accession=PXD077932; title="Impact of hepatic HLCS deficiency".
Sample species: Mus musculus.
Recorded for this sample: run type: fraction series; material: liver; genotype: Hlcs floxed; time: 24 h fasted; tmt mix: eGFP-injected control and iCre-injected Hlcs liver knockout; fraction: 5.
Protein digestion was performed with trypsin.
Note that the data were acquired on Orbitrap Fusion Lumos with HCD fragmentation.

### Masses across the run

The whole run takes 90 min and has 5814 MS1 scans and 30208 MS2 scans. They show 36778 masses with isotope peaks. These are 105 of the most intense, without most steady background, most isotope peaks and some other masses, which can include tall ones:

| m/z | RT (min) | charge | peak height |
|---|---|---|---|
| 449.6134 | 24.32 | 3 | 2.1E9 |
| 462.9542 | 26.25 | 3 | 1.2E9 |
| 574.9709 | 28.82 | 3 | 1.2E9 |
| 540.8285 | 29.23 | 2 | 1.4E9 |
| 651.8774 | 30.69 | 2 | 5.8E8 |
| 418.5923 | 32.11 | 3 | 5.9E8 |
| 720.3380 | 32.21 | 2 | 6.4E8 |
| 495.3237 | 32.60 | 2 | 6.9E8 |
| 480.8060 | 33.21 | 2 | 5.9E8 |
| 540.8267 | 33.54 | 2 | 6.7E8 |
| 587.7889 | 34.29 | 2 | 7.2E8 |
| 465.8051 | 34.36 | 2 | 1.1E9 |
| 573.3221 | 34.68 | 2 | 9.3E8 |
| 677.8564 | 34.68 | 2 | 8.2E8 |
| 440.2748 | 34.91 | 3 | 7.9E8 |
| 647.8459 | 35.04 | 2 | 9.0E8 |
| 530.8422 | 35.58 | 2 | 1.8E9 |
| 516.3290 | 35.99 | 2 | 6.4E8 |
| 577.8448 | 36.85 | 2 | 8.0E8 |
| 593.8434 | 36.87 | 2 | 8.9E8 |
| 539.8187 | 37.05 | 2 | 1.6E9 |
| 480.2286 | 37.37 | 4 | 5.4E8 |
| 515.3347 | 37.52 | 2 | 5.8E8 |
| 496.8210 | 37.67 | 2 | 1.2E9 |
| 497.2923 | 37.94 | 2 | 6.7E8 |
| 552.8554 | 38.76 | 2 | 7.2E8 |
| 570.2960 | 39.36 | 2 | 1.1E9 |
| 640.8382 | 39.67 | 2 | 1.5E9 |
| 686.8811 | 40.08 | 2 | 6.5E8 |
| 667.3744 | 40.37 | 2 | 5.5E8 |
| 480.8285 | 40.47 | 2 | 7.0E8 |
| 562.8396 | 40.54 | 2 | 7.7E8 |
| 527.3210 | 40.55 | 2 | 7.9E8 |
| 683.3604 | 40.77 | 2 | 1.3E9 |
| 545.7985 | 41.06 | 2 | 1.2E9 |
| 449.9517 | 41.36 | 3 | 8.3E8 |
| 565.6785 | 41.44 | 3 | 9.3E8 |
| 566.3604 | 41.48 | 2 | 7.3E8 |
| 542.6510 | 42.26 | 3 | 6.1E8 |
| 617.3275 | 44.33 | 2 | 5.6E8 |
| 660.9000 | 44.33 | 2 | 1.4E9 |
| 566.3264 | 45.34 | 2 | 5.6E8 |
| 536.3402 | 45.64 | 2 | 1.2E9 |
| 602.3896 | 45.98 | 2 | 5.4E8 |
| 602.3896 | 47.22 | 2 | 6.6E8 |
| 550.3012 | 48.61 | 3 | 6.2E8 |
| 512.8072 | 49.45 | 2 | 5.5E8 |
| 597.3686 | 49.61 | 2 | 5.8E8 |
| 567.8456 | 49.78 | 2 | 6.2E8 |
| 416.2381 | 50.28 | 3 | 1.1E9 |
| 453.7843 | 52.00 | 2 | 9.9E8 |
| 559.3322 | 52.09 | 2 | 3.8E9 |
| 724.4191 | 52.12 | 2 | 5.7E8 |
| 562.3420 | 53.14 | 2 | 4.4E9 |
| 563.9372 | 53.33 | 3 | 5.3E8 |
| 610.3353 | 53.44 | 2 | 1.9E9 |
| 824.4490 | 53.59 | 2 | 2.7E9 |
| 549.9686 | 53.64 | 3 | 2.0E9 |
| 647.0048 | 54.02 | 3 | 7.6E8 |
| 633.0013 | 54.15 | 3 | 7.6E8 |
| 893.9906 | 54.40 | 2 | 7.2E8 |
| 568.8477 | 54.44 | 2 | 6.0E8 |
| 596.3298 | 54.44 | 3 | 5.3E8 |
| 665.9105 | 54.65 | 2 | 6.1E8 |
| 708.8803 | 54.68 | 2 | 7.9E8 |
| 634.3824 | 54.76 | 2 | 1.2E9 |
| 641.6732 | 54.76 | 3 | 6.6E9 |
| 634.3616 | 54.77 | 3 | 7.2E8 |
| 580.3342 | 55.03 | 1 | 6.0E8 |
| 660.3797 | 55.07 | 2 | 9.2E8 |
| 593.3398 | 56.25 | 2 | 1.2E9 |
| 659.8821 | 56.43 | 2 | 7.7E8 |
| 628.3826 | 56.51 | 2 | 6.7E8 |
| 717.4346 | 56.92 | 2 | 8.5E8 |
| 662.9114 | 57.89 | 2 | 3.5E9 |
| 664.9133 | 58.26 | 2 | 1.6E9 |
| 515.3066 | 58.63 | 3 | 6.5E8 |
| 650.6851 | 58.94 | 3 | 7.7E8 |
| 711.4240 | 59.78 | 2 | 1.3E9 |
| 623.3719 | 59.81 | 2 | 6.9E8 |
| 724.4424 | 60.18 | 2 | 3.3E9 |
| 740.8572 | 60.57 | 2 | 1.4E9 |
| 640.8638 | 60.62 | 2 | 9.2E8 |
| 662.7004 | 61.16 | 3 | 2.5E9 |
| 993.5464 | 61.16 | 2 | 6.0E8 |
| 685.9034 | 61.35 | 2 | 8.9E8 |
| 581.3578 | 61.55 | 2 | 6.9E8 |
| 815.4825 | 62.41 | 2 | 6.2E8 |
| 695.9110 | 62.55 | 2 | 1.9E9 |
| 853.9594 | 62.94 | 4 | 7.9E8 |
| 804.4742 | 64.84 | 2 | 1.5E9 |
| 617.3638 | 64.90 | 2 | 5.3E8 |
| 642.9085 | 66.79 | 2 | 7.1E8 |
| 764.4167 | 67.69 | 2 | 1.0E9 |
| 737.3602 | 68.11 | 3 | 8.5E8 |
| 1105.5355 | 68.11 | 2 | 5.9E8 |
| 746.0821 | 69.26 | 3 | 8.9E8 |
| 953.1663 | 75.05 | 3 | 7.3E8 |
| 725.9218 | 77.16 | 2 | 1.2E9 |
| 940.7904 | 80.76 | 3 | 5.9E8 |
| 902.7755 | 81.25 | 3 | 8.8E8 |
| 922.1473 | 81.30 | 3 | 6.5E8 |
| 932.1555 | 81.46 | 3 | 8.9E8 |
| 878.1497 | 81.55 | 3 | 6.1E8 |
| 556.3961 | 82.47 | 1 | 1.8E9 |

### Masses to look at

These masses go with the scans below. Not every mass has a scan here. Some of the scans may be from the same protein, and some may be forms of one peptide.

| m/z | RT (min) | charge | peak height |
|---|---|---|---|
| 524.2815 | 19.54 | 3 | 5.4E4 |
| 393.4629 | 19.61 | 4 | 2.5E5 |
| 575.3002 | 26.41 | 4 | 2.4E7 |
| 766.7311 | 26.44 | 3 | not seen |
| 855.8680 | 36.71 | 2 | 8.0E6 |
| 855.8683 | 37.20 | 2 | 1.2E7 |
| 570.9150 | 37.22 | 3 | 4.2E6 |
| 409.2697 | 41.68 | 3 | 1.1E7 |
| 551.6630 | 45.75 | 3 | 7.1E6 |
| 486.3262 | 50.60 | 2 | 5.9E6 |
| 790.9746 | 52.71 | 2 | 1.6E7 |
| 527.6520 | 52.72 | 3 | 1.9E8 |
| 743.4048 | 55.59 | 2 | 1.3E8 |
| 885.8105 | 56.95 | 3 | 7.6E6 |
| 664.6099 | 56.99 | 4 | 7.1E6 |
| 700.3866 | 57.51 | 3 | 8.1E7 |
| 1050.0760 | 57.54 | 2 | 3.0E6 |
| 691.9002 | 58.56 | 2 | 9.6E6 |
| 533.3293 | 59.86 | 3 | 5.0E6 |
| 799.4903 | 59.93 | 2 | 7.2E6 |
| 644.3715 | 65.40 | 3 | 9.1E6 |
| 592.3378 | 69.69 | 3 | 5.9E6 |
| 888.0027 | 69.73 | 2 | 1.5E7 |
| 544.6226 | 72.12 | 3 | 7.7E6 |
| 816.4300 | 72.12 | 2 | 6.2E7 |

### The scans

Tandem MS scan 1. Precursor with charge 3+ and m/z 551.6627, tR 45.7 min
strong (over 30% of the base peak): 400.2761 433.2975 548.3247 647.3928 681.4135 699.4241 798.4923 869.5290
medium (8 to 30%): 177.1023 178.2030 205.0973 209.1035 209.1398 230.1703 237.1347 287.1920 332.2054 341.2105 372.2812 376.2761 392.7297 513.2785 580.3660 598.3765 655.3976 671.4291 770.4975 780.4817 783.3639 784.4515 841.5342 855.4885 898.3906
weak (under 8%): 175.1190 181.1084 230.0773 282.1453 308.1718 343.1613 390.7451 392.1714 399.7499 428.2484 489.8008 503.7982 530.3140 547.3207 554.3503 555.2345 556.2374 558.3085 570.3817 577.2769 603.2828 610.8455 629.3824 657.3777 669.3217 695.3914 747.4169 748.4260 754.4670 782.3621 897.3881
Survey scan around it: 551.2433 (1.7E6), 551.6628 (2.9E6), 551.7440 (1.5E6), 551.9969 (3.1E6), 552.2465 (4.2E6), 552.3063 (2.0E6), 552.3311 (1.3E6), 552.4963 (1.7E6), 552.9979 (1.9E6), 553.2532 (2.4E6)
Peptide: [TMT6plex]-GLPTTVAHVDGK[TMT6plex] 99%
Fragment matches: int. AH-CO = 181.1084 | int. AH = 209.1035 | int. HV-CO = 209.1398 | whole tag = 230.1703 | int. HV = 237.1347 | b1 = 287.1920 | int. VAH = 308.1718 | a2 = 372.2812 | y1 = 376.2761 | y5²⁺ = 392.7297 | b2 = 400.2761 | y6²⁺ = 428.2484 | y2 = 433.2975 | b8²⁺ = 503.7982 | y3-H2O = 530.3140 | y3 = 548.3247 | a4 = 570.3817 | b4-H2O = 580.3660 | b4 = 598.3765 | b10²⁺ = 610.8455 | y4-H2O = 629.3824 | y4 = 647.3928 | a5 = 671.4291 | b5-H2O = 681.4135 | b5 = 699.4241 | a6 = 770.4975 | b6-H2O = 780.4817 | y5 = 784.4515 | b6 = 798.4923 | a7 = 841.5342 | y6 = 855.4885 | b7 = 869.5290

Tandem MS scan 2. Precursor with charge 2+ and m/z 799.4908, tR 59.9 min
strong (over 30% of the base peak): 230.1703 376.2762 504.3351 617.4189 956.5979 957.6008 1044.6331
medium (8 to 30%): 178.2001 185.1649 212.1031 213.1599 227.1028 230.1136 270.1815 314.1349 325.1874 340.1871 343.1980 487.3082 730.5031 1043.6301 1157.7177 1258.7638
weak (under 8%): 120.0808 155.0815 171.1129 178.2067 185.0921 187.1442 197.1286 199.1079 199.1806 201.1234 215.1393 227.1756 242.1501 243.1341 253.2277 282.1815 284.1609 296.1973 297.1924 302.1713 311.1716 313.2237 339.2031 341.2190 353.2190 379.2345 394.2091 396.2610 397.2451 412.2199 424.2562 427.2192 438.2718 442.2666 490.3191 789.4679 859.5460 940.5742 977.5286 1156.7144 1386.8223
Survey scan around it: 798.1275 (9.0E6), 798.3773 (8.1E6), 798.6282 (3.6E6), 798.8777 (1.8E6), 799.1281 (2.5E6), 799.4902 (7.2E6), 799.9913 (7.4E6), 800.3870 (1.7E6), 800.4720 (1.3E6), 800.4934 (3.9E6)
Peptide: VLGATLSPELIQK[TMT6plex] 99%
Fragment matches: int. LG = 171.1129 | int. SP = 185.0921 | a2 = 185.1649 | int. TL-CO = 187.1442 | int. TL-H2O = 197.1286 | int. PE-CO = 199.1079 | int. LI-CO = 199.1806 | int. LS = 201.1234 | int. GAT-H2O = 212.1031 | b2 = 213.1599 | int. TL = 215.1393 | int. PE = 227.1028 | int. LI = 227.1756 | int. GAT = 230.1136 | whole tag = 230.1703 | int. IQ = 242.1501 | int. EL = 243.1341 | b3 = 270.1815 | int. TLS-H2O = 284.1609 | int. TLS = 302.1713 | a4 = 313.2237 | int. SPE = 314.1349 | int. PEL = 340.1871 | b4 = 341.2190 | int. LGAT = 343.1980 | y1 = 376.2762 | b5-H2O = 424.2562 | int. LSPE = 427.2192 | b5 = 442.2666 | y2-NH3 = 487.3082 | y2 = 504.3351 | y3 = 617.4189 | y4 = 730.5031 | y5 = 859.5460 | y6 = 956.5979 | y7 = 1043.6301 | y8 = 1156.7144

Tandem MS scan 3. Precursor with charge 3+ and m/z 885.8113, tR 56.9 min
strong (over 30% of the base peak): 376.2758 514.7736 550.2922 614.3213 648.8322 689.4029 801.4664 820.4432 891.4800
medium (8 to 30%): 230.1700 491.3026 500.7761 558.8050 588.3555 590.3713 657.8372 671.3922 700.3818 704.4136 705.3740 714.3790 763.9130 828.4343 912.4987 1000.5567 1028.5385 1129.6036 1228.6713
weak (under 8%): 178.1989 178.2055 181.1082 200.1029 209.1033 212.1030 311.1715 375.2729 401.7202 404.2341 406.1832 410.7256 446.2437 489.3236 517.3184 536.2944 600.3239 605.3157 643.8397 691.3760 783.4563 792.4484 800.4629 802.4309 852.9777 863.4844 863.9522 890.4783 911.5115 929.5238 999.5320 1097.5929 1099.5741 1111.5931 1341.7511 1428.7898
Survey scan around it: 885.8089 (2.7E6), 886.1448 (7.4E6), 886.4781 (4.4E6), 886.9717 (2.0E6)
Peptide: [TMT6plex]-SSLATMAHAQSLVEAQPNVDK[TMT6plex] 99%
Fragment matches: int. AH-CO = 181.1082 | int. AQ = 200.1029 | int. AH = 209.1033 | int. PN = 212.1030 | whole tag = 230.1700 | int. PNV = 311.1715 | y1 = 376.2758 | b2 = 404.2341 | a3 = 489.3236 | y2 = 491.3026 | b8²⁺ = 514.7736 | b3 = 517.3184 | b9²⁺ = 550.2922 | b4 = 588.3555 | y3 = 590.3713 | b10-H2O²⁺ = 605.3157 | b10²⁺ = 614.3213 | b11-H2O²⁺ = 648.8322 | b11²⁺ = 657.8372 | b5 = 689.4029 | y4 = 704.4136 | b12-H2O²⁺ = 705.3740 | b12²⁺ = 714.3790 | b13²⁺ = 763.9130 | y5-H2O = 783.4563 | a6 = 792.4484 | y5 = 801.4664 | b6-H2O = 802.4309 | b6 = 820.4432 | b14²⁺ = 828.4343 | a7 = 863.4844 | b15²⁺ = 863.9522 | b7 = 891.4800 | y6-H2O = 911.5115 | y6-NH3 = 912.4987 | y6 = 929.5238 | y7 = 1000.5567 | b8 = 1028.5385 | b9 = 1099.5741 | y8-H2O = 1111.5931 | y8 = 1129.6036 | y9 = 1228.6713 | y10 = 1341.7511 | y11 = 1428.7898

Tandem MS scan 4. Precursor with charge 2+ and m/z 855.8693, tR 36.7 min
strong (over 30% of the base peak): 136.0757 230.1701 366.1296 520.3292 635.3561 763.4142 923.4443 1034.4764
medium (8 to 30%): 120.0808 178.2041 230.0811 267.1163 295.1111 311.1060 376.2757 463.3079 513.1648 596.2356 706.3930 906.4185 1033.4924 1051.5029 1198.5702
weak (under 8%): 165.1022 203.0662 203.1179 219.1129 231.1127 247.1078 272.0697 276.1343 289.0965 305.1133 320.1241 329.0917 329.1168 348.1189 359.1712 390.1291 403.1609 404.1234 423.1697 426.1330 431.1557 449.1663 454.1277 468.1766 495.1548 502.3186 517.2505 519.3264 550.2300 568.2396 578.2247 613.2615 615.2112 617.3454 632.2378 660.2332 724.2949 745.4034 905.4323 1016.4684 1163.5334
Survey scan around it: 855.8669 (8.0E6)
Peptide: SDYM[Oxidation]FQC[Carbamidomethyl]GADGSK[TMT6plex] 99%
Fragment matches: imm. F = 120.0808 | imm. Y = 136.0757 | b2 = 203.0662 | whole tag = 230.1701 | int. M[Oxidation]F-CO = 267.1163 | int. FQ = 276.1343 | int. QC[Carbamidomethyl] = 289.0965 | int. M[Oxidation]F = 295.1111 | int. YM[Oxidation] = 311.1060 | b3-H2O = 348.1189 | b3 = 366.1296 | y1 = 376.2757 | int. C[Carbamidomethyl]GAD = 404.1234 | int. M[Oxidation]FQ = 423.1697 | int. DYM[Oxidation] = 426.1330 | b4-CH4SO = 449.1663 | y2 = 463.3079 | b4-H2O = 495.1548 | y3-H2O = 502.3186 | b4 = 513.1648 | y8-H2O²⁺ = 517.2505 | y3 = 520.3292 | b5-CH4SO = 596.2356 | y4-H2O = 617.3454 | a5 = 632.2378 | y4 = 635.3561 | b5 = 660.2332 | y5 = 706.3930 | b6-CH4SO = 724.2949 | y6-H2O = 745.4034 | y6 = 763.4142 | y7-H2O = 905.4323 | y7-NH3 = 906.4185 | y7 = 923.4443 | y8-H2O = 1033.4924 | y8-NH3 = 1034.4764 | y8 = 1051.5029 | y9 = 1198.5702

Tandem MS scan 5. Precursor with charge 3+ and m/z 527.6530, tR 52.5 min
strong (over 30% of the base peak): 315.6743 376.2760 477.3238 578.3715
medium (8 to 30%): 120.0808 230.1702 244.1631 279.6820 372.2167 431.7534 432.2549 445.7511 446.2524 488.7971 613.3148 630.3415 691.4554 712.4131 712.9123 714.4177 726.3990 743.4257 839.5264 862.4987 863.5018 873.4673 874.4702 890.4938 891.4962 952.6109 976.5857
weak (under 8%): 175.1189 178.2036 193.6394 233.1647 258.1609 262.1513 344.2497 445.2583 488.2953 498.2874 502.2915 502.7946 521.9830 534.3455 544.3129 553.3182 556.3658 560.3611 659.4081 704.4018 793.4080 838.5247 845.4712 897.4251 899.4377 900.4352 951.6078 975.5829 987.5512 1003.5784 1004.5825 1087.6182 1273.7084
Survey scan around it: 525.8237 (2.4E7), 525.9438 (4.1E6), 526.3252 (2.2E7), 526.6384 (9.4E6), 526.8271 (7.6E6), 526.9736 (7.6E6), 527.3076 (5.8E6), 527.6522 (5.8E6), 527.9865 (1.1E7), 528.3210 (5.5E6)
Peptide: [TMT6plex]-REDLFITTK[TMT6plex] 70%; else [TMT6plex]-REDIFLTTK[TMT6plex] 25%
Fragment matches, assuming the first: imm. F = 120.0808 | b1²⁺ = 193.6394 | whole tag = 230.1702 | b2²⁺ = 258.1609 | b3²⁺ = 315.6743 | b4²⁺ = 372.2167 | y1 = 376.2760 | b5²⁺ = 445.7511 | y2 = 477.3238 | b2-NH3 = 498.2874 | b6²⁺ = 502.2915 | y3-H2O = 560.3611 | y3 = 578.3715 | b3-NH3 = 613.3148 | b3 = 630.3415 | y4 = 691.4554 | b4-NH3 = 726.3990 | b4 = 743.4257 | y5 = 838.5247 | a5 = 862.4987 | b5-NH3 = 873.4673 | b5 = 890.4938 | y6 = 951.6078 | a6 = 975.5829 | b6 = 1003.5784

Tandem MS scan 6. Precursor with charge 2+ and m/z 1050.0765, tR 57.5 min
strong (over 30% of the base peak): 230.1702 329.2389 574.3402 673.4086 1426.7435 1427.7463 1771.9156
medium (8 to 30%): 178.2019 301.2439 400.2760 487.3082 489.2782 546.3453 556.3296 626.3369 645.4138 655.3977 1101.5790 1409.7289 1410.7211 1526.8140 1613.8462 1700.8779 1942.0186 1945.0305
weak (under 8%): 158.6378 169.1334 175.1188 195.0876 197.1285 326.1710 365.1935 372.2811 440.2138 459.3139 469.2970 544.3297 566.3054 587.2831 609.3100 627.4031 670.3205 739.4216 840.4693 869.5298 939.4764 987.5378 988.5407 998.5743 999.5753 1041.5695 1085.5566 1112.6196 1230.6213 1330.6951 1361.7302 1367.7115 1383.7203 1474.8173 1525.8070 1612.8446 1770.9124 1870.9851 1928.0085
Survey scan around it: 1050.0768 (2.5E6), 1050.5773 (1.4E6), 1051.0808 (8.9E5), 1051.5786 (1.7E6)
Peptide: [TMT6plex]-VASSVPVENFTIHGGLSR 99%
Fragment matches: int. VP-CO = 169.1334 | y1 = 175.1188 | int. HG = 195.0876 | int. VP = 197.1285 | whole tag = 230.1702 | a1 = 301.2439 | int. PVE = 326.1710 | b1 = 329.2389 | int. IHGG = 365.1935 | a2 = 372.2811 | b2 = 400.2760 | int. PVEN = 440.2138 | a3 = 459.3139 | b3-H2O = 469.2970 | b3 = 487.3082 | y5 = 489.2782 | a4 = 546.3453 | b4-H2O = 556.3296 | b4 = 574.3402 | int. PVENF = 587.2831 | y6-NH3 = 609.3100 | y6 = 626.3369 | a5 = 645.4138 | b5-H2O = 655.3977 | b5 = 673.4086 | y7 = 739.4216 | y8 = 840.4693 | b7 = 869.5298 | y9 = 987.5378 | b8 = 998.5743 | b8 iso1 = 999.5753 | prec-NH3²⁺ = 1041.5695 | y10 = 1101.5790 | b9 = 1112.6196 | y11 = 1230.6213 | y13-NH3 = 1409.7289 | y13-NH3 iso1 = 1410.7211 | y13 = 1426.7435 | y14 = 1525.8070 | y15 = 1612.8446 | y17 = 1770.9124

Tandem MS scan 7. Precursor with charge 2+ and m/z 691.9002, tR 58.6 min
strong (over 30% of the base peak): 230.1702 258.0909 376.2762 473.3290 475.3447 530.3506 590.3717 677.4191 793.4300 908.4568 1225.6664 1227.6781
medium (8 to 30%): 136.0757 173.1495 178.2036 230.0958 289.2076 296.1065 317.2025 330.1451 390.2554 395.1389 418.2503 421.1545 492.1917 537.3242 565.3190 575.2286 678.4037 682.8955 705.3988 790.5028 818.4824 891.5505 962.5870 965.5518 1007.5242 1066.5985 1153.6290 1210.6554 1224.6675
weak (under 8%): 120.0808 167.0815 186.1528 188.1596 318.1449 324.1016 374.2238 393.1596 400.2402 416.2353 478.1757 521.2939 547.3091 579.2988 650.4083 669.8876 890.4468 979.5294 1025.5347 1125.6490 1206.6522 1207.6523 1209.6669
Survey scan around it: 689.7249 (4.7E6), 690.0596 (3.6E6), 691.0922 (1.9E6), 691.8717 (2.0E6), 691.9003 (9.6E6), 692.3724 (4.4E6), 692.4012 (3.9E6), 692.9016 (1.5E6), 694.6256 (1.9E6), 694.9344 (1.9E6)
Peptide: [TMT6plex]-STFLDDVK[TMT6plex] 99%
Fragment matches: imm. F = 120.0808 | whole tag = 230.1702 | a1 = 289.2076 | b1 = 317.2025 | y1 = 376.2762 | a2 = 390.2554 | b2-H2O = 400.2402 | b2 = 418.2503 | y2 = 475.3447 | a3 = 537.3242 | b3-H2O = 547.3091 | b3 = 565.3190 | y3 = 590.3717 | a4 = 650.4083 | b4 = 678.4037 | prec-H2O²⁺ = 682.8955 | y4 = 705.3988 | b5 = 793.4300 | y5 = 818.4824 | b6-H2O = 890.4468 | b6 = 908.4568 | y6 = 965.5518 | a7 = 979.5294 | b7 = 1007.5242 | y7 = 1066.5985

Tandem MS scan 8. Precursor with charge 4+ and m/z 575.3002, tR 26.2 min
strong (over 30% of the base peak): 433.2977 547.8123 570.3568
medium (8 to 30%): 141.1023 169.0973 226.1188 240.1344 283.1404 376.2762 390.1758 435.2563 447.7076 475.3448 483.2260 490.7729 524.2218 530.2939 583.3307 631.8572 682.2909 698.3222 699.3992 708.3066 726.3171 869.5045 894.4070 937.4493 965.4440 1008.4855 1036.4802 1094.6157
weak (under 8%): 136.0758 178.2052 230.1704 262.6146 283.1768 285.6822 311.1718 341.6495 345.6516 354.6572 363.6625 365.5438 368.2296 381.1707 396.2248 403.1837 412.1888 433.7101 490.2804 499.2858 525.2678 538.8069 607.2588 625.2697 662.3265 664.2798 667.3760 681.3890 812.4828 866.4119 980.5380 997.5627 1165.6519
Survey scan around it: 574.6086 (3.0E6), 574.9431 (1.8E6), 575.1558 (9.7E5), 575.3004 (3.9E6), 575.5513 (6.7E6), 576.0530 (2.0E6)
Peptide: HRDDTTPAAAPAPQGLEHGK[TMT6plex] 99%
Fragment matches: int. PA-CO = 141.1023 | int. PA = 169.0973 | int. PQ = 226.1188 | whole tag = 230.1704 | int. PAA = 240.1344 | b4²⁺ = 262.6146 | int. PQG = 283.1404 | y3²⁺ = 285.6822 | int. PAAA = 311.1718 | b6-H2O²⁺ = 354.6572 | b6²⁺ = 363.6625 | y8³⁺ = 365.5438 | y1 = 376.2762 | int. PQGL = 396.2248 | b7-H2O²⁺ = 403.1837 | b7²⁺ = 412.1888 | y2 = 433.2977 | y6²⁺ = 435.2563 | b8²⁺ = 447.7076 | b9²⁺ = 483.2260 | y7-H2O²⁺ = 490.2804 | y7-NH3²⁺ = 490.7729 | y7²⁺ = 499.2858 | b4 = 524.2218 | int. PQGLE = 525.2678 | y8-H2O²⁺ = 538.8069 | y8²⁺ = 547.8123 | y3 = 570.3568 | y9²⁺ = 583.3307 | b5-H2O = 607.2588 | b5 = 625.2697 | y10²⁺ = 631.8572 | int. PQGLEH = 662.3265 | y11²⁺ = 667.3760 | y4-H2O = 681.3890 | a6 = 698.3222 | y4 = 699.3992 | b6-H2O = 708.3066 | b6 = 726.3171 | y5 = 812.4828 | a8 = 866.4119 | y6 = 869.5045 | b8 = 894.4070 | a9 = 937.4493 | b9 = 965.4440 | y7-NH3 = 980.5380 | y7 = 997.5627 | a10 = 1008.4855 | b10 = 1036.4802 | y8 = 1094.6157 | y9 = 1165.6519

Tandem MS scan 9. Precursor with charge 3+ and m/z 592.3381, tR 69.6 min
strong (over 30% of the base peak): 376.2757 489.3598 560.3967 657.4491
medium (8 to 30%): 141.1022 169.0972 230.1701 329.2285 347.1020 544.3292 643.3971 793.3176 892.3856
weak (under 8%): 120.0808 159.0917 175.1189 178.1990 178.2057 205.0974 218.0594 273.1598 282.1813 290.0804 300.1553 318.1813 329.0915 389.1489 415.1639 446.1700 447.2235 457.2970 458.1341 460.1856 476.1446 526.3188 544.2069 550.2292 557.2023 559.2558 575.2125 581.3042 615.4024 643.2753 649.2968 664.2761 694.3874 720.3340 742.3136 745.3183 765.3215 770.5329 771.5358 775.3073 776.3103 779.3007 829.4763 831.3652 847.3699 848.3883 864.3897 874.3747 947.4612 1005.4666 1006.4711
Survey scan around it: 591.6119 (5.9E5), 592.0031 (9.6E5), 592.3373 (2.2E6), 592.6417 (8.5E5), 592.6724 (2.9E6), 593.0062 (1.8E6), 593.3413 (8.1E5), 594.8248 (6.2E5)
Peptide: FGLEGC[Carbamidomethyl]EVLIPALK[TMT6plex] 99%
Fragment matches: imm. F = 120.0808 | int. PA-CO = 141.1022 | int. PA = 169.0972 | b2 = 205.0974 | int. GC[Carbamidomethyl] = 218.0594 | whole tag = 230.1701 | int. IPA = 282.1813 | int. C[Carbamidomethyl]E = 290.0804 | int. GLE = 300.1553 | b3 = 318.1813 | int. EGC[Carbamidomethyl]-H2O = 329.0915 | y4²⁺ = 329.2285 | int. EGC[Carbamidomethyl] = 347.1020 | y1 = 376.2757 | int. C[Carbamidomethyl]EV = 389.1489 | int. GC[Carbamidomethyl]EV = 446.1700 | b4 = 447.2235 | int. LEGC[Carbamidomethyl] = 460.1856 | int. EGC[Carbamidomethyl]E = 476.1446 | y2 = 489.3598 | y3 = 560.3967 | y4 = 657.4491 | b6 = 664.2761 | a7 = 765.3215 | y5 = 770.5329 | y5 iso1 = 771.5358 | b7-H2O = 775.3073 | b7 = 793.3176 | a8 = 864.3897 | b8-H2O = 874.3747 | b8 = 892.3856 | b9 = 1005.4666

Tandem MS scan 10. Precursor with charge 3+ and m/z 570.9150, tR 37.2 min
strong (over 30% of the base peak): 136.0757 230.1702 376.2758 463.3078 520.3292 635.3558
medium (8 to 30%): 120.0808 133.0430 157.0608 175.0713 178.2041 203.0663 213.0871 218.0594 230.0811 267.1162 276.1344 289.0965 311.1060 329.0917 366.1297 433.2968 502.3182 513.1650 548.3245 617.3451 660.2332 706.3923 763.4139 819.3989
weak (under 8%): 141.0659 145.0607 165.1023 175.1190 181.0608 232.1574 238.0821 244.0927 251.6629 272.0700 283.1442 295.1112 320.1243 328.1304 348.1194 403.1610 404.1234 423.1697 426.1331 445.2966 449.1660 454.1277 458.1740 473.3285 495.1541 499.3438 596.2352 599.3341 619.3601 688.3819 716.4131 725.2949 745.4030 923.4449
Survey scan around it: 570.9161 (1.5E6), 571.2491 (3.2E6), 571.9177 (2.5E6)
The same neutral mass as scan 4, in a different charge state and at about the same time. Recurring here: scan 4's b5, y1, y2, y3, y4, y5, y6 and y7.
Peptide: SDYM[Oxidation]FQC[Carbamidomethyl]GADGSK[TMT6plex] 99%
Fragment matches: imm. F = 120.0808 | imm. C(cam) = 133.0430 | imm. Y = 136.0757 | int. GS = 145.0607 | a2 = 175.0713 | b2 = 203.0663 | int. C[Carbamidomethyl]G = 218.0594 | whole tag = 230.1702 | y2²⁺ = 232.1574 | int. GAD = 244.0927 | y3-H2O²⁺ = 251.6629 | int. M[Oxidation]F-CO = 267.1162 | int. FQ = 276.1344 | int. QC[Carbamidomethyl] = 289.0965 | int. M[Oxidation]F = 295.1112 | int. YM[Oxidation] = 311.1060 | b3-H2O = 348.1194 | b3 = 366.1297 | y1 = 376.2758 | int. C[Carbamidomethyl]GAD = 404.1234 | int. M[Oxidation]FQ = 423.1697 | int. DYM[Oxidation] = 426.1331 | y2-H2O = 445.2966 | b4-CH4SO = 449.1660 | int. YM[Oxidation]F = 458.1740 | y2 = 463.3078 | b4-H2O = 495.1541 | y3-H2O = 502.3182 | b4 = 513.1650 | y3 = 520.3292 | b5-CH4SO = 596.2352 | y4-H2O = 617.3451 | y4 = 635.3558 | b5 = 660.2332 | y5-H2O = 688.3819 | y5 = 706.3923 | y6-H2O = 745.4030 | y6 = 763.4139 | y7 = 923.4449

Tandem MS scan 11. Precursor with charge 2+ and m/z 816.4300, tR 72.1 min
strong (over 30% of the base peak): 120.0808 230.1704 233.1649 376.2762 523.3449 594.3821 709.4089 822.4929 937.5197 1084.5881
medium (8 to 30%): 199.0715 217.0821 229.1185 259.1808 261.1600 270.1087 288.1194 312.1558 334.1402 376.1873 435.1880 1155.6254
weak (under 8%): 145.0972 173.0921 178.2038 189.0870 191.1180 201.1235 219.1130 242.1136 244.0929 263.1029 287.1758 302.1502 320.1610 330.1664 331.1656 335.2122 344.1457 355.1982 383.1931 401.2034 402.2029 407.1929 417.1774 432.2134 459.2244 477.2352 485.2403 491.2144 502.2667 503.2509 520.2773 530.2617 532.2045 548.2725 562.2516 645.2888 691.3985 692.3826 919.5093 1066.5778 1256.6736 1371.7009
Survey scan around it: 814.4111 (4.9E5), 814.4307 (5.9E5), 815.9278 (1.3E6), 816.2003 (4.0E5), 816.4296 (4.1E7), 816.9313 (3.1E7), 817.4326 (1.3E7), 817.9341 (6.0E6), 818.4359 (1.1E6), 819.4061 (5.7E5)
Peptide: FLDTAFDLDAFK[TMT6plex] 99%
Fragment matches: imm. F = 120.0808 | int. TA-CO = 145.0972 | int. TA = 173.0921 | int. DT-CO = 189.0870 | int. AF-CO = 191.1180 | int. DT-H2O = 199.0715 | int. LD-CO = 201.1235 | int. DT = 217.0821 | int. AF = 219.1130 | int. LD = 229.1185 | whole tag = 230.1704 | a2 = 233.1649 | b2 = 261.1600 | int. FD = 263.1029 | int. DTA-H2O = 270.1087 | int. DTA = 288.1194 | int. TAF-H2O = 302.1502 | int. LDT-H2O = 312.1558 | int. TAF = 320.1610 | int. LDT = 330.1664 | int. AFD = 334.1402 | int. DLD = 344.1457 | b3 = 376.1873 | y1 = 376.2762 | int. LDTA = 401.2034 | int. DTAF = 435.1880 | b4-H2O = 459.2244 | b4 = 477.2352 | int. FDLD = 491.2144 | a5 = 520.2773 | y2 = 523.3449 | b5-H2O = 530.2617 | b5 = 548.2725 | y3 = 594.3821 | y4-H2O = 691.3985 | y4-NH3 = 692.3826 | y4 = 709.4089 | y5 = 822.4929 | y6-H2O = 919.5093 | y6 = 937.5197 | y7-H2O = 1066.5778 | y7 = 1084.5881 | y8 = 1155.6254 | y9 = 1256.6736 | y10 = 1371.7009

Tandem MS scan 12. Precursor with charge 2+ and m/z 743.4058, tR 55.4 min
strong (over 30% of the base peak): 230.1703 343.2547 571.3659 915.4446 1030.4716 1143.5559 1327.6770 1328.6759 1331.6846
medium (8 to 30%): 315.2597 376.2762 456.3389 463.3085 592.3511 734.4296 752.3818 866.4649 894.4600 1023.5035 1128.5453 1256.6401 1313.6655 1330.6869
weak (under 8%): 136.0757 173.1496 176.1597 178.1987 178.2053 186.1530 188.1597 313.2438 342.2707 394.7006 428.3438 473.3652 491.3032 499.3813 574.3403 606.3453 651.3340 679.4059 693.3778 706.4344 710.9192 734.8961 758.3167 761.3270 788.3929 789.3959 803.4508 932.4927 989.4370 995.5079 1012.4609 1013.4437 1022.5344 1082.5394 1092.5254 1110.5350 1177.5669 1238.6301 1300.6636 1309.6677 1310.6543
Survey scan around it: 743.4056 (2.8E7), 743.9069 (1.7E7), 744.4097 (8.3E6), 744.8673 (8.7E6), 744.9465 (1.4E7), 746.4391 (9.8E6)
Peptide: [TMT6plex]-LLDYC[Carbamidomethyl]ESK[TMT6plex] 99%
Fragment matches: imm. Y = 136.0757 | whole tag = 230.1703 | a1 = 315.2597 | b1 = 343.2547 | y1 = 376.2762 | a2 = 428.3438 | b2 = 456.3389 | y2 = 463.3085 | b3 = 571.3659 | y3-H2O = 574.3403 | y3 = 592.3511 | a4 = 706.4344 | b4 = 734.4296 | prec-NH3²⁺ = 734.8961 | y4 = 752.3818 | a5 = 866.4649 | b5 = 894.4600 | y5 = 915.4446 | a6 = 995.5079 | y6-H2O = 1012.4609 | y6-NH3 = 1013.4437 | b6 = 1023.5035 | y6 = 1030.4716 | a7 = 1082.5394 | b7-H2O = 1092.5254 | b7 = 1110.5350 | y7 = 1143.5559

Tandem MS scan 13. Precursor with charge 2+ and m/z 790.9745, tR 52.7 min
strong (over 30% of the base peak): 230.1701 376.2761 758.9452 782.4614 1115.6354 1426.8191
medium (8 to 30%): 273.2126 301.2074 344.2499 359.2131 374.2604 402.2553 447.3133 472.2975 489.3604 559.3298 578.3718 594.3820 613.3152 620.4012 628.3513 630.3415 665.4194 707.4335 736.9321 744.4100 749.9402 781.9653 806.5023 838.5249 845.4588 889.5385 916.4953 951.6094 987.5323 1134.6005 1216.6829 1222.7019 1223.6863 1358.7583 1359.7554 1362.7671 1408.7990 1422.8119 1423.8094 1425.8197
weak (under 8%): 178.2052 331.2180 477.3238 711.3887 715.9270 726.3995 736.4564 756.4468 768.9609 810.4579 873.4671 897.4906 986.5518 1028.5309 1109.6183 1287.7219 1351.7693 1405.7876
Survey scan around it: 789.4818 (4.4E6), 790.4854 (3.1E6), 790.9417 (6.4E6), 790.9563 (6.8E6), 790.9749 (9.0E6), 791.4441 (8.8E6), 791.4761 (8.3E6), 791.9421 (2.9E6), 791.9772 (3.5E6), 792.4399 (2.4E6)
Peptide: [TMT6plex]-REDLFITTK[TMT6plex] 70%; else [TMT6plex]-REDIFLTTK[TMT6plex] 25%
Fragment matches, assuming the first: whole tag = 230.1701 | y1 = 376.2761 | y2 = 477.3238 | y3 = 578.3718 | b3-NH3 = 613.3152 | b3 = 630.3415 | b4-NH3 = 726.3995 | prec-H2O²⁺ = 781.9653 | prec-NH3²⁺ = 782.4614 | y5 = 838.5249 | b5-NH3 = 873.4671 | y6 = 951.6094 | b6-NH3 = 986.5518
Probably co-isolated: [TMT6plex]-ELSANTAAFAK[TMT6plex] (2+), giving y2 = 447.3133 | b2 = 472.2975 | b3 = 559.3298 | y3 = 594.3820 | y4 = 665.4194 | y5 = 736.4564 | b5 = 744.4100 | b6 = 845.4588 | b7 = 916.4953 | b8 = 987.5323 | y9 = 1109.6183 | b9 = 1134.6005 | y10 = 1222.7019

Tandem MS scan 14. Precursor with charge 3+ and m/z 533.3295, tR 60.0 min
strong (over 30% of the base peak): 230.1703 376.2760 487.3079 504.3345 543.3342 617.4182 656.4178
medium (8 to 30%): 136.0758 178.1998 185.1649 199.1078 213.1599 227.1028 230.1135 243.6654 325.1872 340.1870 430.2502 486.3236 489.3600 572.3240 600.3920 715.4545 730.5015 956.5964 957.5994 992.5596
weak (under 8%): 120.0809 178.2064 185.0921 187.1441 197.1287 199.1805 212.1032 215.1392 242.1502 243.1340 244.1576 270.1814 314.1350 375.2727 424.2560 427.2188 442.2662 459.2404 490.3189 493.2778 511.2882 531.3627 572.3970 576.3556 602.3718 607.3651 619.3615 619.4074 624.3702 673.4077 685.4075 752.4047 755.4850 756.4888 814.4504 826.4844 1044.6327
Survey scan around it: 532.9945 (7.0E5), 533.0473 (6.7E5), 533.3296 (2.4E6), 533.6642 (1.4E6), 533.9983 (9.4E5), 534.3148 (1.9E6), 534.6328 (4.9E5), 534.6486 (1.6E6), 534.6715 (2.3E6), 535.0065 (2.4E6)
Same neutral mass as scan 2, in a different charge state and at about the same time. The peaks in common include scan 2's b2, b3, b5, y1, y2, y3, y4 and y6.
Peptide: VLGATLSPELIQK[TMT6plex] 99%
Fragment matches: int. SP = 185.0921 | a2 = 185.1649 | int. TL-CO = 187.1441 | int. TL-H2O = 197.1287 | int. PE-CO = 199.1078 | int. GAT-H2O = 212.1032 | b2 = 213.1599 | int. TL = 215.1392 | int. PE = 227.1028 | int. GAT = 230.1135 | whole tag = 230.1703 | int. IQ = 242.1502 | int. EL = 243.1340 | y2-NH3²⁺ = 244.1576 | b3 = 270.1814 | int. SPE = 314.1350 | int. PEL = 340.1870 | y1 = 376.2760 | b5-H2O = 424.2560 | int. LSPE = 427.2188 | b5 = 442.2662 | y2-H2O = 486.3236 | y2-NH3 = 487.3079 | y2 = 504.3345 | y3-NH3 = 600.3920 | y3 = 617.4182 | b7-H2O = 624.3702 | y4 = 730.5015 | y6 = 956.5964

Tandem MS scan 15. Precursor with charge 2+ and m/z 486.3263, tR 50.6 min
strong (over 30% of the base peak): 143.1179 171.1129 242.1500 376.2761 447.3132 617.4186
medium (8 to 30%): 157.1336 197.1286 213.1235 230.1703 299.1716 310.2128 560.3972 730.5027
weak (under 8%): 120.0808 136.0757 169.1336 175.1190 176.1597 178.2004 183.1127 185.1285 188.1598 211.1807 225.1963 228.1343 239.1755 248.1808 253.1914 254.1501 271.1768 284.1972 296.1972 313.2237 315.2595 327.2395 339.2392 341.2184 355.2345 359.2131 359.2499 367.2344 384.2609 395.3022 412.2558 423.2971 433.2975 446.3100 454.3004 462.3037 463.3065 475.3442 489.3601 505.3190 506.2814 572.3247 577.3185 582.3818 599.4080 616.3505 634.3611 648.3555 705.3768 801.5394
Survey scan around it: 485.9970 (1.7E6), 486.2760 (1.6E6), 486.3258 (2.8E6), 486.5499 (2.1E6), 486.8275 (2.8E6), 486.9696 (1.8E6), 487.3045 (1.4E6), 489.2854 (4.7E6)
Peptide: GLALGIAK[TMT6plex] 99%
Fragment matches: a2 = 143.1179 | int. LA-CO = 157.1336 | b2 = 171.1129 | int. LA = 185.1285 | whole tag = 230.1703 | b3 = 242.1500 | int. LGI = 284.1972 | a4 = 327.2395 | b4 = 355.2345 | y1-NH3 = 359.2499 | y1 = 376.2761 | a5 = 384.2609 | b5 = 412.2558 | y2 = 447.3132 | y3 = 560.3972 | y4-H2O = 599.4080 | y4 = 617.4186 | y5 = 730.5027 | y6 = 801.5394

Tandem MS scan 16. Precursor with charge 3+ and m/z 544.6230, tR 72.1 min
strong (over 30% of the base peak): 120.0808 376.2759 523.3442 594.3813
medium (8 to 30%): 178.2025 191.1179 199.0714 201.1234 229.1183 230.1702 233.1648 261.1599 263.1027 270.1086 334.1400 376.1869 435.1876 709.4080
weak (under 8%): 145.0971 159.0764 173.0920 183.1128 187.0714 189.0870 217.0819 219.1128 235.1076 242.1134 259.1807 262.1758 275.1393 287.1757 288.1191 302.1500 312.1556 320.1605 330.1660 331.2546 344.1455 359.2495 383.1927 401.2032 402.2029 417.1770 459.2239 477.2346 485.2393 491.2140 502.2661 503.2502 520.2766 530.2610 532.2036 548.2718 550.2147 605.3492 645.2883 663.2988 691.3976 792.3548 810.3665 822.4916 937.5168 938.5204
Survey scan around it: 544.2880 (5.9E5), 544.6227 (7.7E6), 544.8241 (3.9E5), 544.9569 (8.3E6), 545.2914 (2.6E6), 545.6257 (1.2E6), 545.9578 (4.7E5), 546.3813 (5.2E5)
Same neutral mass as scan 11, at another charge and at about the same time. Recurring here: scan 11's b4, b5, y1, y2, y3, y4, y5 and y6.
Peptide: FLDTAFDLDAFK[TMT6plex] 99%
Fragment matches: imm. F = 120.0808 | int. TA-CO = 145.0971 | int. DA-CO = 159.0764 | int. TA = 173.0920 | int. DA = 187.0714 | int. DT-CO = 189.0870 | int. AF-CO = 191.1179 | int. DT-H2O = 199.0714 | int. LD-CO = 201.1234 | int. DT = 217.0819 | int. AF = 219.1128 | int. LD = 229.1183 | whole tag = 230.1702 | a2 = 233.1648 | int. FD-CO = 235.1076 | b2 = 261.1599 | y2²⁺ = 262.1758 | int. FD = 263.1027 | int. DTA-H2O = 270.1086 | int. DTA = 288.1191 | int. TAF-H2O = 302.1500 | int. LDT-H2O = 312.1556 | int. TAF = 320.1605 | int. LDT = 330.1660 | int. AFD = 334.1400 | int. DLD = 344.1455 | y1-NH3 = 359.2495 | b3 = 376.1869 | y1 = 376.2759 | int. LDTA = 401.2032 | int. DTAF = 435.1876 | b4-H2O = 459.2239 | b4 = 477.2346 | int. FDLD = 491.2140 | a5 = 520.2766 | y2 = 523.3442 | b5-H2O = 530.2610 | b5 = 548.2718 | y3 = 594.3813 | y4-H2O = 691.3976 | y4 = 709.4080 | b7-H2O = 792.3548 | b7 = 810.3665 | y5 = 822.4916 | y6 = 937.5168 | y6 iso1 = 938.5204

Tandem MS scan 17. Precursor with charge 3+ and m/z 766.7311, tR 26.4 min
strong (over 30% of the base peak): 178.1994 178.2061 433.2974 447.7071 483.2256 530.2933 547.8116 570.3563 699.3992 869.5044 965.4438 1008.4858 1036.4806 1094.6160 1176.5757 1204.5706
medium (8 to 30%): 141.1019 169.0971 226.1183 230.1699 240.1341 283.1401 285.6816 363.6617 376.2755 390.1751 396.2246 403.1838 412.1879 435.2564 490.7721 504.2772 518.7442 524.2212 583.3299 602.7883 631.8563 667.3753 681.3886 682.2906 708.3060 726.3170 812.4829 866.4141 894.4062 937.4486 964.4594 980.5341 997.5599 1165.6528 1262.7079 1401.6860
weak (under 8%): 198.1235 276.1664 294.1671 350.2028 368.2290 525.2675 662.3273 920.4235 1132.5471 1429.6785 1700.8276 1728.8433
The same neutral mass as scan 8, at another charge and at about the same time. Shared peaks include scan 8's y6²⁺, y7, y8, y8²⁺, y9, y9²⁺, y10²⁺ and y11²⁺.
Peptide: HRDDTTPAAAPAPQGLEHGK[TMT6plex] 99%
Fragment matches: int. PA-CO = 141.1019 | int. PA = 169.0971 | int. PQ-CO = 198.1235 | int. PQ = 226.1183 | whole tag = 230.1699 | int. PAA = 240.1341 | int. PQG = 283.1401 | y3²⁺ = 285.6816 | b2 = 294.1671 | y4²⁺ = 350.2028 | b6²⁺ = 363.6617 | y1 = 376.2755 | int. PQGL = 396.2246 | b7-H2O²⁺ = 403.1838 | b7²⁺ = 412.1879 | y2 = 433.2974 | y6²⁺ = 435.2564 | b8²⁺ = 447.7071 | b9²⁺ = 483.2256 | y7-NH3²⁺ = 490.7721 | b10²⁺ = 518.7442 | b4 = 524.2212 | int. PQGLE = 525.2675 | y8²⁺ = 547.8116 | y3 = 570.3563 | y9²⁺ = 583.3299 | b12²⁺ = 602.7883 | y10²⁺ = 631.8563 | int. PQGLEH = 662.3273 | y11²⁺ = 667.3753 | y4-H2O = 681.3886 | y4 = 699.3992 | b6-H2O = 708.3060 | b6 = 726.3170 | y5 = 812.4829 | a8 = 866.4141 | y6 = 869.5044 | b8 = 894.4062 | a9 = 937.4486 | b9 = 965.4438 | y7-NH3 = 980.5341 | y7 = 997.5599 | a10 = 1008.4858 | b10 = 1036.4806 | y8 = 1094.6160 | y9 = 1165.6528 | a12 = 1176.5757 | b12 = 1204.5706 | y10 = 1262.7079 | a14 = 1401.6860 | b14 = 1429.6785 | a17 = 1700.8276 | b17 = 1728.8433

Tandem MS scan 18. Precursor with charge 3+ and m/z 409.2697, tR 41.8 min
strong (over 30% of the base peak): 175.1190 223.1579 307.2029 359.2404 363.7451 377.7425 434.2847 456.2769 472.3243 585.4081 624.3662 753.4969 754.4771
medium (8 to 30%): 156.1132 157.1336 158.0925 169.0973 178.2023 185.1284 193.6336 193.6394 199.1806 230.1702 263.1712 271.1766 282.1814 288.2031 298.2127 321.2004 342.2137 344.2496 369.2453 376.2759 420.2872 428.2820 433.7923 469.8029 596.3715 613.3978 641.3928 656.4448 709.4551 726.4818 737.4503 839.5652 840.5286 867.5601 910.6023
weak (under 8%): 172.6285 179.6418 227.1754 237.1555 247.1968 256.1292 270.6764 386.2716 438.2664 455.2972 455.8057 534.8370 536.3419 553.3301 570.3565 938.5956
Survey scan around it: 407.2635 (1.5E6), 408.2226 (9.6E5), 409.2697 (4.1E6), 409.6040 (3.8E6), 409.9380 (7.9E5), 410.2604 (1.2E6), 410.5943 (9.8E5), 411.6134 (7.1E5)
Peptide: [TMT6plex]-RSPALIALR 99%
Fragment matches: int. AL-CO = 157.1336 | y1-NH3 = 158.0925 | int. PA = 169.0973 | y1 = 175.1190 | int. AL = 185.1284 | b1²⁺ = 193.6394 | int. LI-CO = 199.1806 | int. LI = 227.1754 | whole tag = 230.1702 | b2²⁺ = 237.1555 | int. SPA = 256.1292 | y2-NH3 = 271.1766 | int. PAL = 282.1814 | y2 = 288.2031 | int. ALI = 298.2127 | b4²⁺ = 321.2004 | y3-NH3 = 342.2137 | y3 = 359.2404 | b5²⁺ = 377.7425 | b1 = 386.2716 | b6²⁺ = 434.2847 | b2-H2O = 455.2972 | b2-NH3 = 456.2769 | b7²⁺ = 469.8029 | y4 = 472.3243 | b3-NH3 = 553.3301 | b3 = 570.3565 | y5 = 585.4081 | prec²⁺ = 613.3978 | b4-NH3 = 624.3662 | b4 = 641.3928 | y6 = 656.4448 | a5 = 726.4818 | b5-NH3 = 737.4503 | y7 = 753.4969 | b5 = 754.4771 | a6 = 839.5652 | y8 = 840.5286 | b6 = 867.5601 | a7 = 910.6023 | b7 = 938.5956

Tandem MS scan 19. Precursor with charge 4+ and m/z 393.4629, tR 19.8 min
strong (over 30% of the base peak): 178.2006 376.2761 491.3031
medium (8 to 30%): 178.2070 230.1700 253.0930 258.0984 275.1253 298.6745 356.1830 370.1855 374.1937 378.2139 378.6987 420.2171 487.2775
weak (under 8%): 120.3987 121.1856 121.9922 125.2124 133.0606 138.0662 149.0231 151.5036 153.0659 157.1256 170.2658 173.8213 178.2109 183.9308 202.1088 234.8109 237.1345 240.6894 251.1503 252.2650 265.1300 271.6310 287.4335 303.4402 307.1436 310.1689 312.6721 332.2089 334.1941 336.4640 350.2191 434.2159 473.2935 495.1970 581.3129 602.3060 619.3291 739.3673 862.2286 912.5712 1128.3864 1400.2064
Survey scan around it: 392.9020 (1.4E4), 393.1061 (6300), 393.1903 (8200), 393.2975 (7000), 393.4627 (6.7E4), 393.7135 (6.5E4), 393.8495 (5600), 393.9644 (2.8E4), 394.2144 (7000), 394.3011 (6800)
Peptide: HHVLHDQNVDK[TMT6plex] 99%
Fragment matches: b2²⁺ = 138.0662 | whole tag = 230.1700 | b2 = 275.1253 | b5²⁺ = 312.6721 | int. HVL = 350.2191 | b3-H2O = 356.1830 | b6²⁺ = 370.1855 | b3 = 374.1937 | y1 = 376.2761 | b7²⁺ = 434.2159 | y2-H2O = 473.2935 | b4 = 487.2775 | y2 = 491.3031 | int. HDQN = 495.1970 | b6 = 739.3673

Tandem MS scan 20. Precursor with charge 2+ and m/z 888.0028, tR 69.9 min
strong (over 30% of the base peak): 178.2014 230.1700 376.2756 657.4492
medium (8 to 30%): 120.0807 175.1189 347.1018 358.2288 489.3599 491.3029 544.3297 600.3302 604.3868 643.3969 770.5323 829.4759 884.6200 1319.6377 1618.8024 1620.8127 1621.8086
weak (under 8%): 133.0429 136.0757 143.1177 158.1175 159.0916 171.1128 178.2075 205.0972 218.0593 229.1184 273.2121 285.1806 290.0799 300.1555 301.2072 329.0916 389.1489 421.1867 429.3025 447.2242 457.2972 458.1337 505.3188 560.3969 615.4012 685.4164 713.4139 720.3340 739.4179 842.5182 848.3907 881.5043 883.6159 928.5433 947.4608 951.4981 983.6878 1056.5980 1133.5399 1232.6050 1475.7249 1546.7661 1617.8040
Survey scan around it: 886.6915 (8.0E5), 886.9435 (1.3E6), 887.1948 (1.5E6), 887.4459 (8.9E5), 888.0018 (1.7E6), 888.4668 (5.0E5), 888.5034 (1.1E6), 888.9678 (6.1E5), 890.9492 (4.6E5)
Same neutral mass as scan 9, in a different charge state and at about the same time. The peaks in common include scan 9's b2, b4, y1, y2, y3, y4 and y5.
Peptide: FGLEGC[Carbamidomethyl]EVLIPALK[TMT6plex] 99%
Fragment matches: imm. F = 120.0807 | imm. C(cam) = 133.0429 | b2 = 205.0972 | whole tag = 230.1700 | int. GLE = 300.1555 | int. EGC[Carbamidomethyl]-H2O = 329.0916 | int. EGC[Carbamidomethyl] = 347.1018 | y1 = 376.2756 | int. C[Carbamidomethyl]EV = 389.1489 | b4 = 447.2242 | y2 = 489.3599 | y3 = 560.3969 | y4 = 657.4492 | y5 = 770.5323 | y6 = 883.6159 | y6 iso1 = 884.6200

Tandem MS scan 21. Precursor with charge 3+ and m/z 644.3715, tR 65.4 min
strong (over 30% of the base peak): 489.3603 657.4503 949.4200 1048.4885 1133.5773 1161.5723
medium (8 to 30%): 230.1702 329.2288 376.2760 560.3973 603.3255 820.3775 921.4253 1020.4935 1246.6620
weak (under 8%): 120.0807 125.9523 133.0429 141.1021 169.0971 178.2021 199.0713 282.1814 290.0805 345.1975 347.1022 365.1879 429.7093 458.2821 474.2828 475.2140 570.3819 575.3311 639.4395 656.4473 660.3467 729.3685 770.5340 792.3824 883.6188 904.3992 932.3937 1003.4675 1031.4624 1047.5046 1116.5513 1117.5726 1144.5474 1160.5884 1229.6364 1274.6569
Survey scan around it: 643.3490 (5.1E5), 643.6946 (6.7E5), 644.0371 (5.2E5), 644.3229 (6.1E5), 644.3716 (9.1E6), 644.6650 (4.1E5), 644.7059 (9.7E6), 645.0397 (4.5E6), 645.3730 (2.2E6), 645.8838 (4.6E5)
Against scan 9, the neutral mass is about 156.10 Da heavier. Shared peaks include scan 9's y1, y2, y3, y4, y4²⁺ and y5. Moved by the same mass: that scan's b3 to 474.2828 (b4 here), b4 to 603.3255 (b5 here), b6 to 820.3775 (b7 here), b7 to 949.4200 (b8 here), b8 to 1048.4885 (b9 here).
Peptide: RFGLEGC[Carbamidomethyl]EVLIPALK[TMT6plex] 99%
Fragment matches: imm. F = 120.0807 | imm. C(cam) = 133.0429 | int. PA-CO = 141.1021 | int. PA = 169.0971 | whole tag = 230.1702 | int. IPA = 282.1814 | int. C[Carbamidomethyl]E = 290.0805 | y4²⁺ = 329.2288 | int. EGC[Carbamidomethyl] = 347.1022 | y1 = 376.2760 | b4 = 474.2828 | b8²⁺ = 475.2140 | y2 = 489.3603 | y3 = 560.3973 | a5 = 575.3311 | b5 = 603.3255 | y4-H2O = 639.4395 | y4 = 657.4503 | b6 = 660.3467 | y5 = 770.5340 | a7 = 792.3824 | b7 = 820.3775 | y6 = 883.6188 | a8 = 921.4253 | b8-NH3 = 932.3937 | b8 = 949.4200 | a9 = 1020.4935 | b9-NH3 = 1031.4624 | b9 = 1048.4885 | a10 = 1133.5773 | b10-NH3 = 1144.5474 | b10 = 1161.5723 | a11 = 1246.6620 | b11 = 1274.6569

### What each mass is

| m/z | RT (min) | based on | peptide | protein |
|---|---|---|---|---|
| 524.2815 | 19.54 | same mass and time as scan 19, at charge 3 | HHVLHDQNVDK[TMT6plex] | Ogdh |
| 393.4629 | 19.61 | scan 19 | HHVLHDQNVDK[TMT6plex] | Ogdh |
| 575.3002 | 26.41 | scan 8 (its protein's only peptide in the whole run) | HRDDTTPAAAPAPQGLEHGK[TMT6plex] | Gfer (rests on one peptide) |
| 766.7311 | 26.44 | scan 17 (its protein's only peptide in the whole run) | HRDDTTPAAAPAPQGLEHGK[TMT6plex] | Gfer (rests on one peptide) |
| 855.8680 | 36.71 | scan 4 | SDYM[Oxidation]FQC[Carbamidomethyl]GADGSK[TMT6plex] | Gss |
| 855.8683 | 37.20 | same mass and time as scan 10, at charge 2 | SDYM[Oxidation]FQC[Carbamidomethyl]GADGSK[TMT6plex] | Gss |
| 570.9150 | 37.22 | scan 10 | SDYM[Oxidation]FQC[Carbamidomethyl]GADGSK[TMT6plex] | Gss |
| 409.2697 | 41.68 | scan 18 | [TMT6plex]-RSPALIALR | Akr1c13 |
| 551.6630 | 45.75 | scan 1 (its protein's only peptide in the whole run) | [TMT6plex]-GLPTTVAHVDGK[TMT6plex] | Gstk1 (rests on one peptide) |
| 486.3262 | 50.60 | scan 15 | GLALGIAK[TMT6plex] | Gss |
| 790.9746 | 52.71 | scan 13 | [TMT6plex]-REDLFITTK[TMT6plex] (I or L uncertain) | Akr1c13 |
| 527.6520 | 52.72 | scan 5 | [TMT6plex]-REDLFITTK[TMT6plex] (I or L uncertain) | Akr1c13 |
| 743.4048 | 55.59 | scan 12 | [TMT6plex]-LLDYC[Carbamidomethyl]ESK[TMT6plex] | Akr1c13 |
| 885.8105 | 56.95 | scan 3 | [TMT6plex]-SSLATMAHAQSLVEAQPNVDK[TMT6plex] | Ogdh |
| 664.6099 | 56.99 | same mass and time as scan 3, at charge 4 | [TMT6plex]-SSLATMAHAQSLVEAQPNVDK[TMT6plex] | Ogdh |
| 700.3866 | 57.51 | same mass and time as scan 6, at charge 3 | [TMT6plex]-VASSVPVENFTIHGGLSR | Ogdh |
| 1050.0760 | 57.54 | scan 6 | [TMT6plex]-VASSVPVENFTIHGGLSR | Ogdh |
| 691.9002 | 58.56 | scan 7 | [TMT6plex]-STFLDDVK[TMT6plex] | C9 |
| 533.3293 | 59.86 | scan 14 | VLGATLSPELIQK[TMT6plex] | Npepps |
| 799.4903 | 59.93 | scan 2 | VLGATLSPELIQK[TMT6plex] | Npepps |
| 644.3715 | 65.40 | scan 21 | RFGLEGC[Carbamidomethyl]EVLIPALK[TMT6plex] | Ogdh |
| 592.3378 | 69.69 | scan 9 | FGLEGC[Carbamidomethyl]EVLIPALK[TMT6plex] | Ogdh |
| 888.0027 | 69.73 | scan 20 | FGLEGC[Carbamidomethyl]EVLIPALK[TMT6plex] | Ogdh |
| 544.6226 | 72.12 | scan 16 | FLDTAFDLDAFK[TMT6plex] | Ogdh |
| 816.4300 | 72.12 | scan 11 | FLDTAFDLDAFK[TMT6plex] | Ogdh |

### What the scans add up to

- Scans 3, 6, 9, 11, 16, 19, 20 and 21: 6 peptides of 2-oxoglutarate dehydrogenase complex component E1 (Ogdh, Q60597). These scans cover residues 102-122, 277-291, 620-637, 687-697 and 1009-1020 of its 1023 residues.
- Scans 4, 10 and 15: 2 peptides of Glutathione synthetase (Gss, P51855). These scans cover residues 126-138 and 187-194 of its 474 residues.
- Scans 5, 12, 13 and 18: 3 peptides of Aldo-keto reductase family 1 member C13 (Akr1c13, Q8VC28). These scans cover residues 76-84, 202-209 and 250-258 of its 323 residues.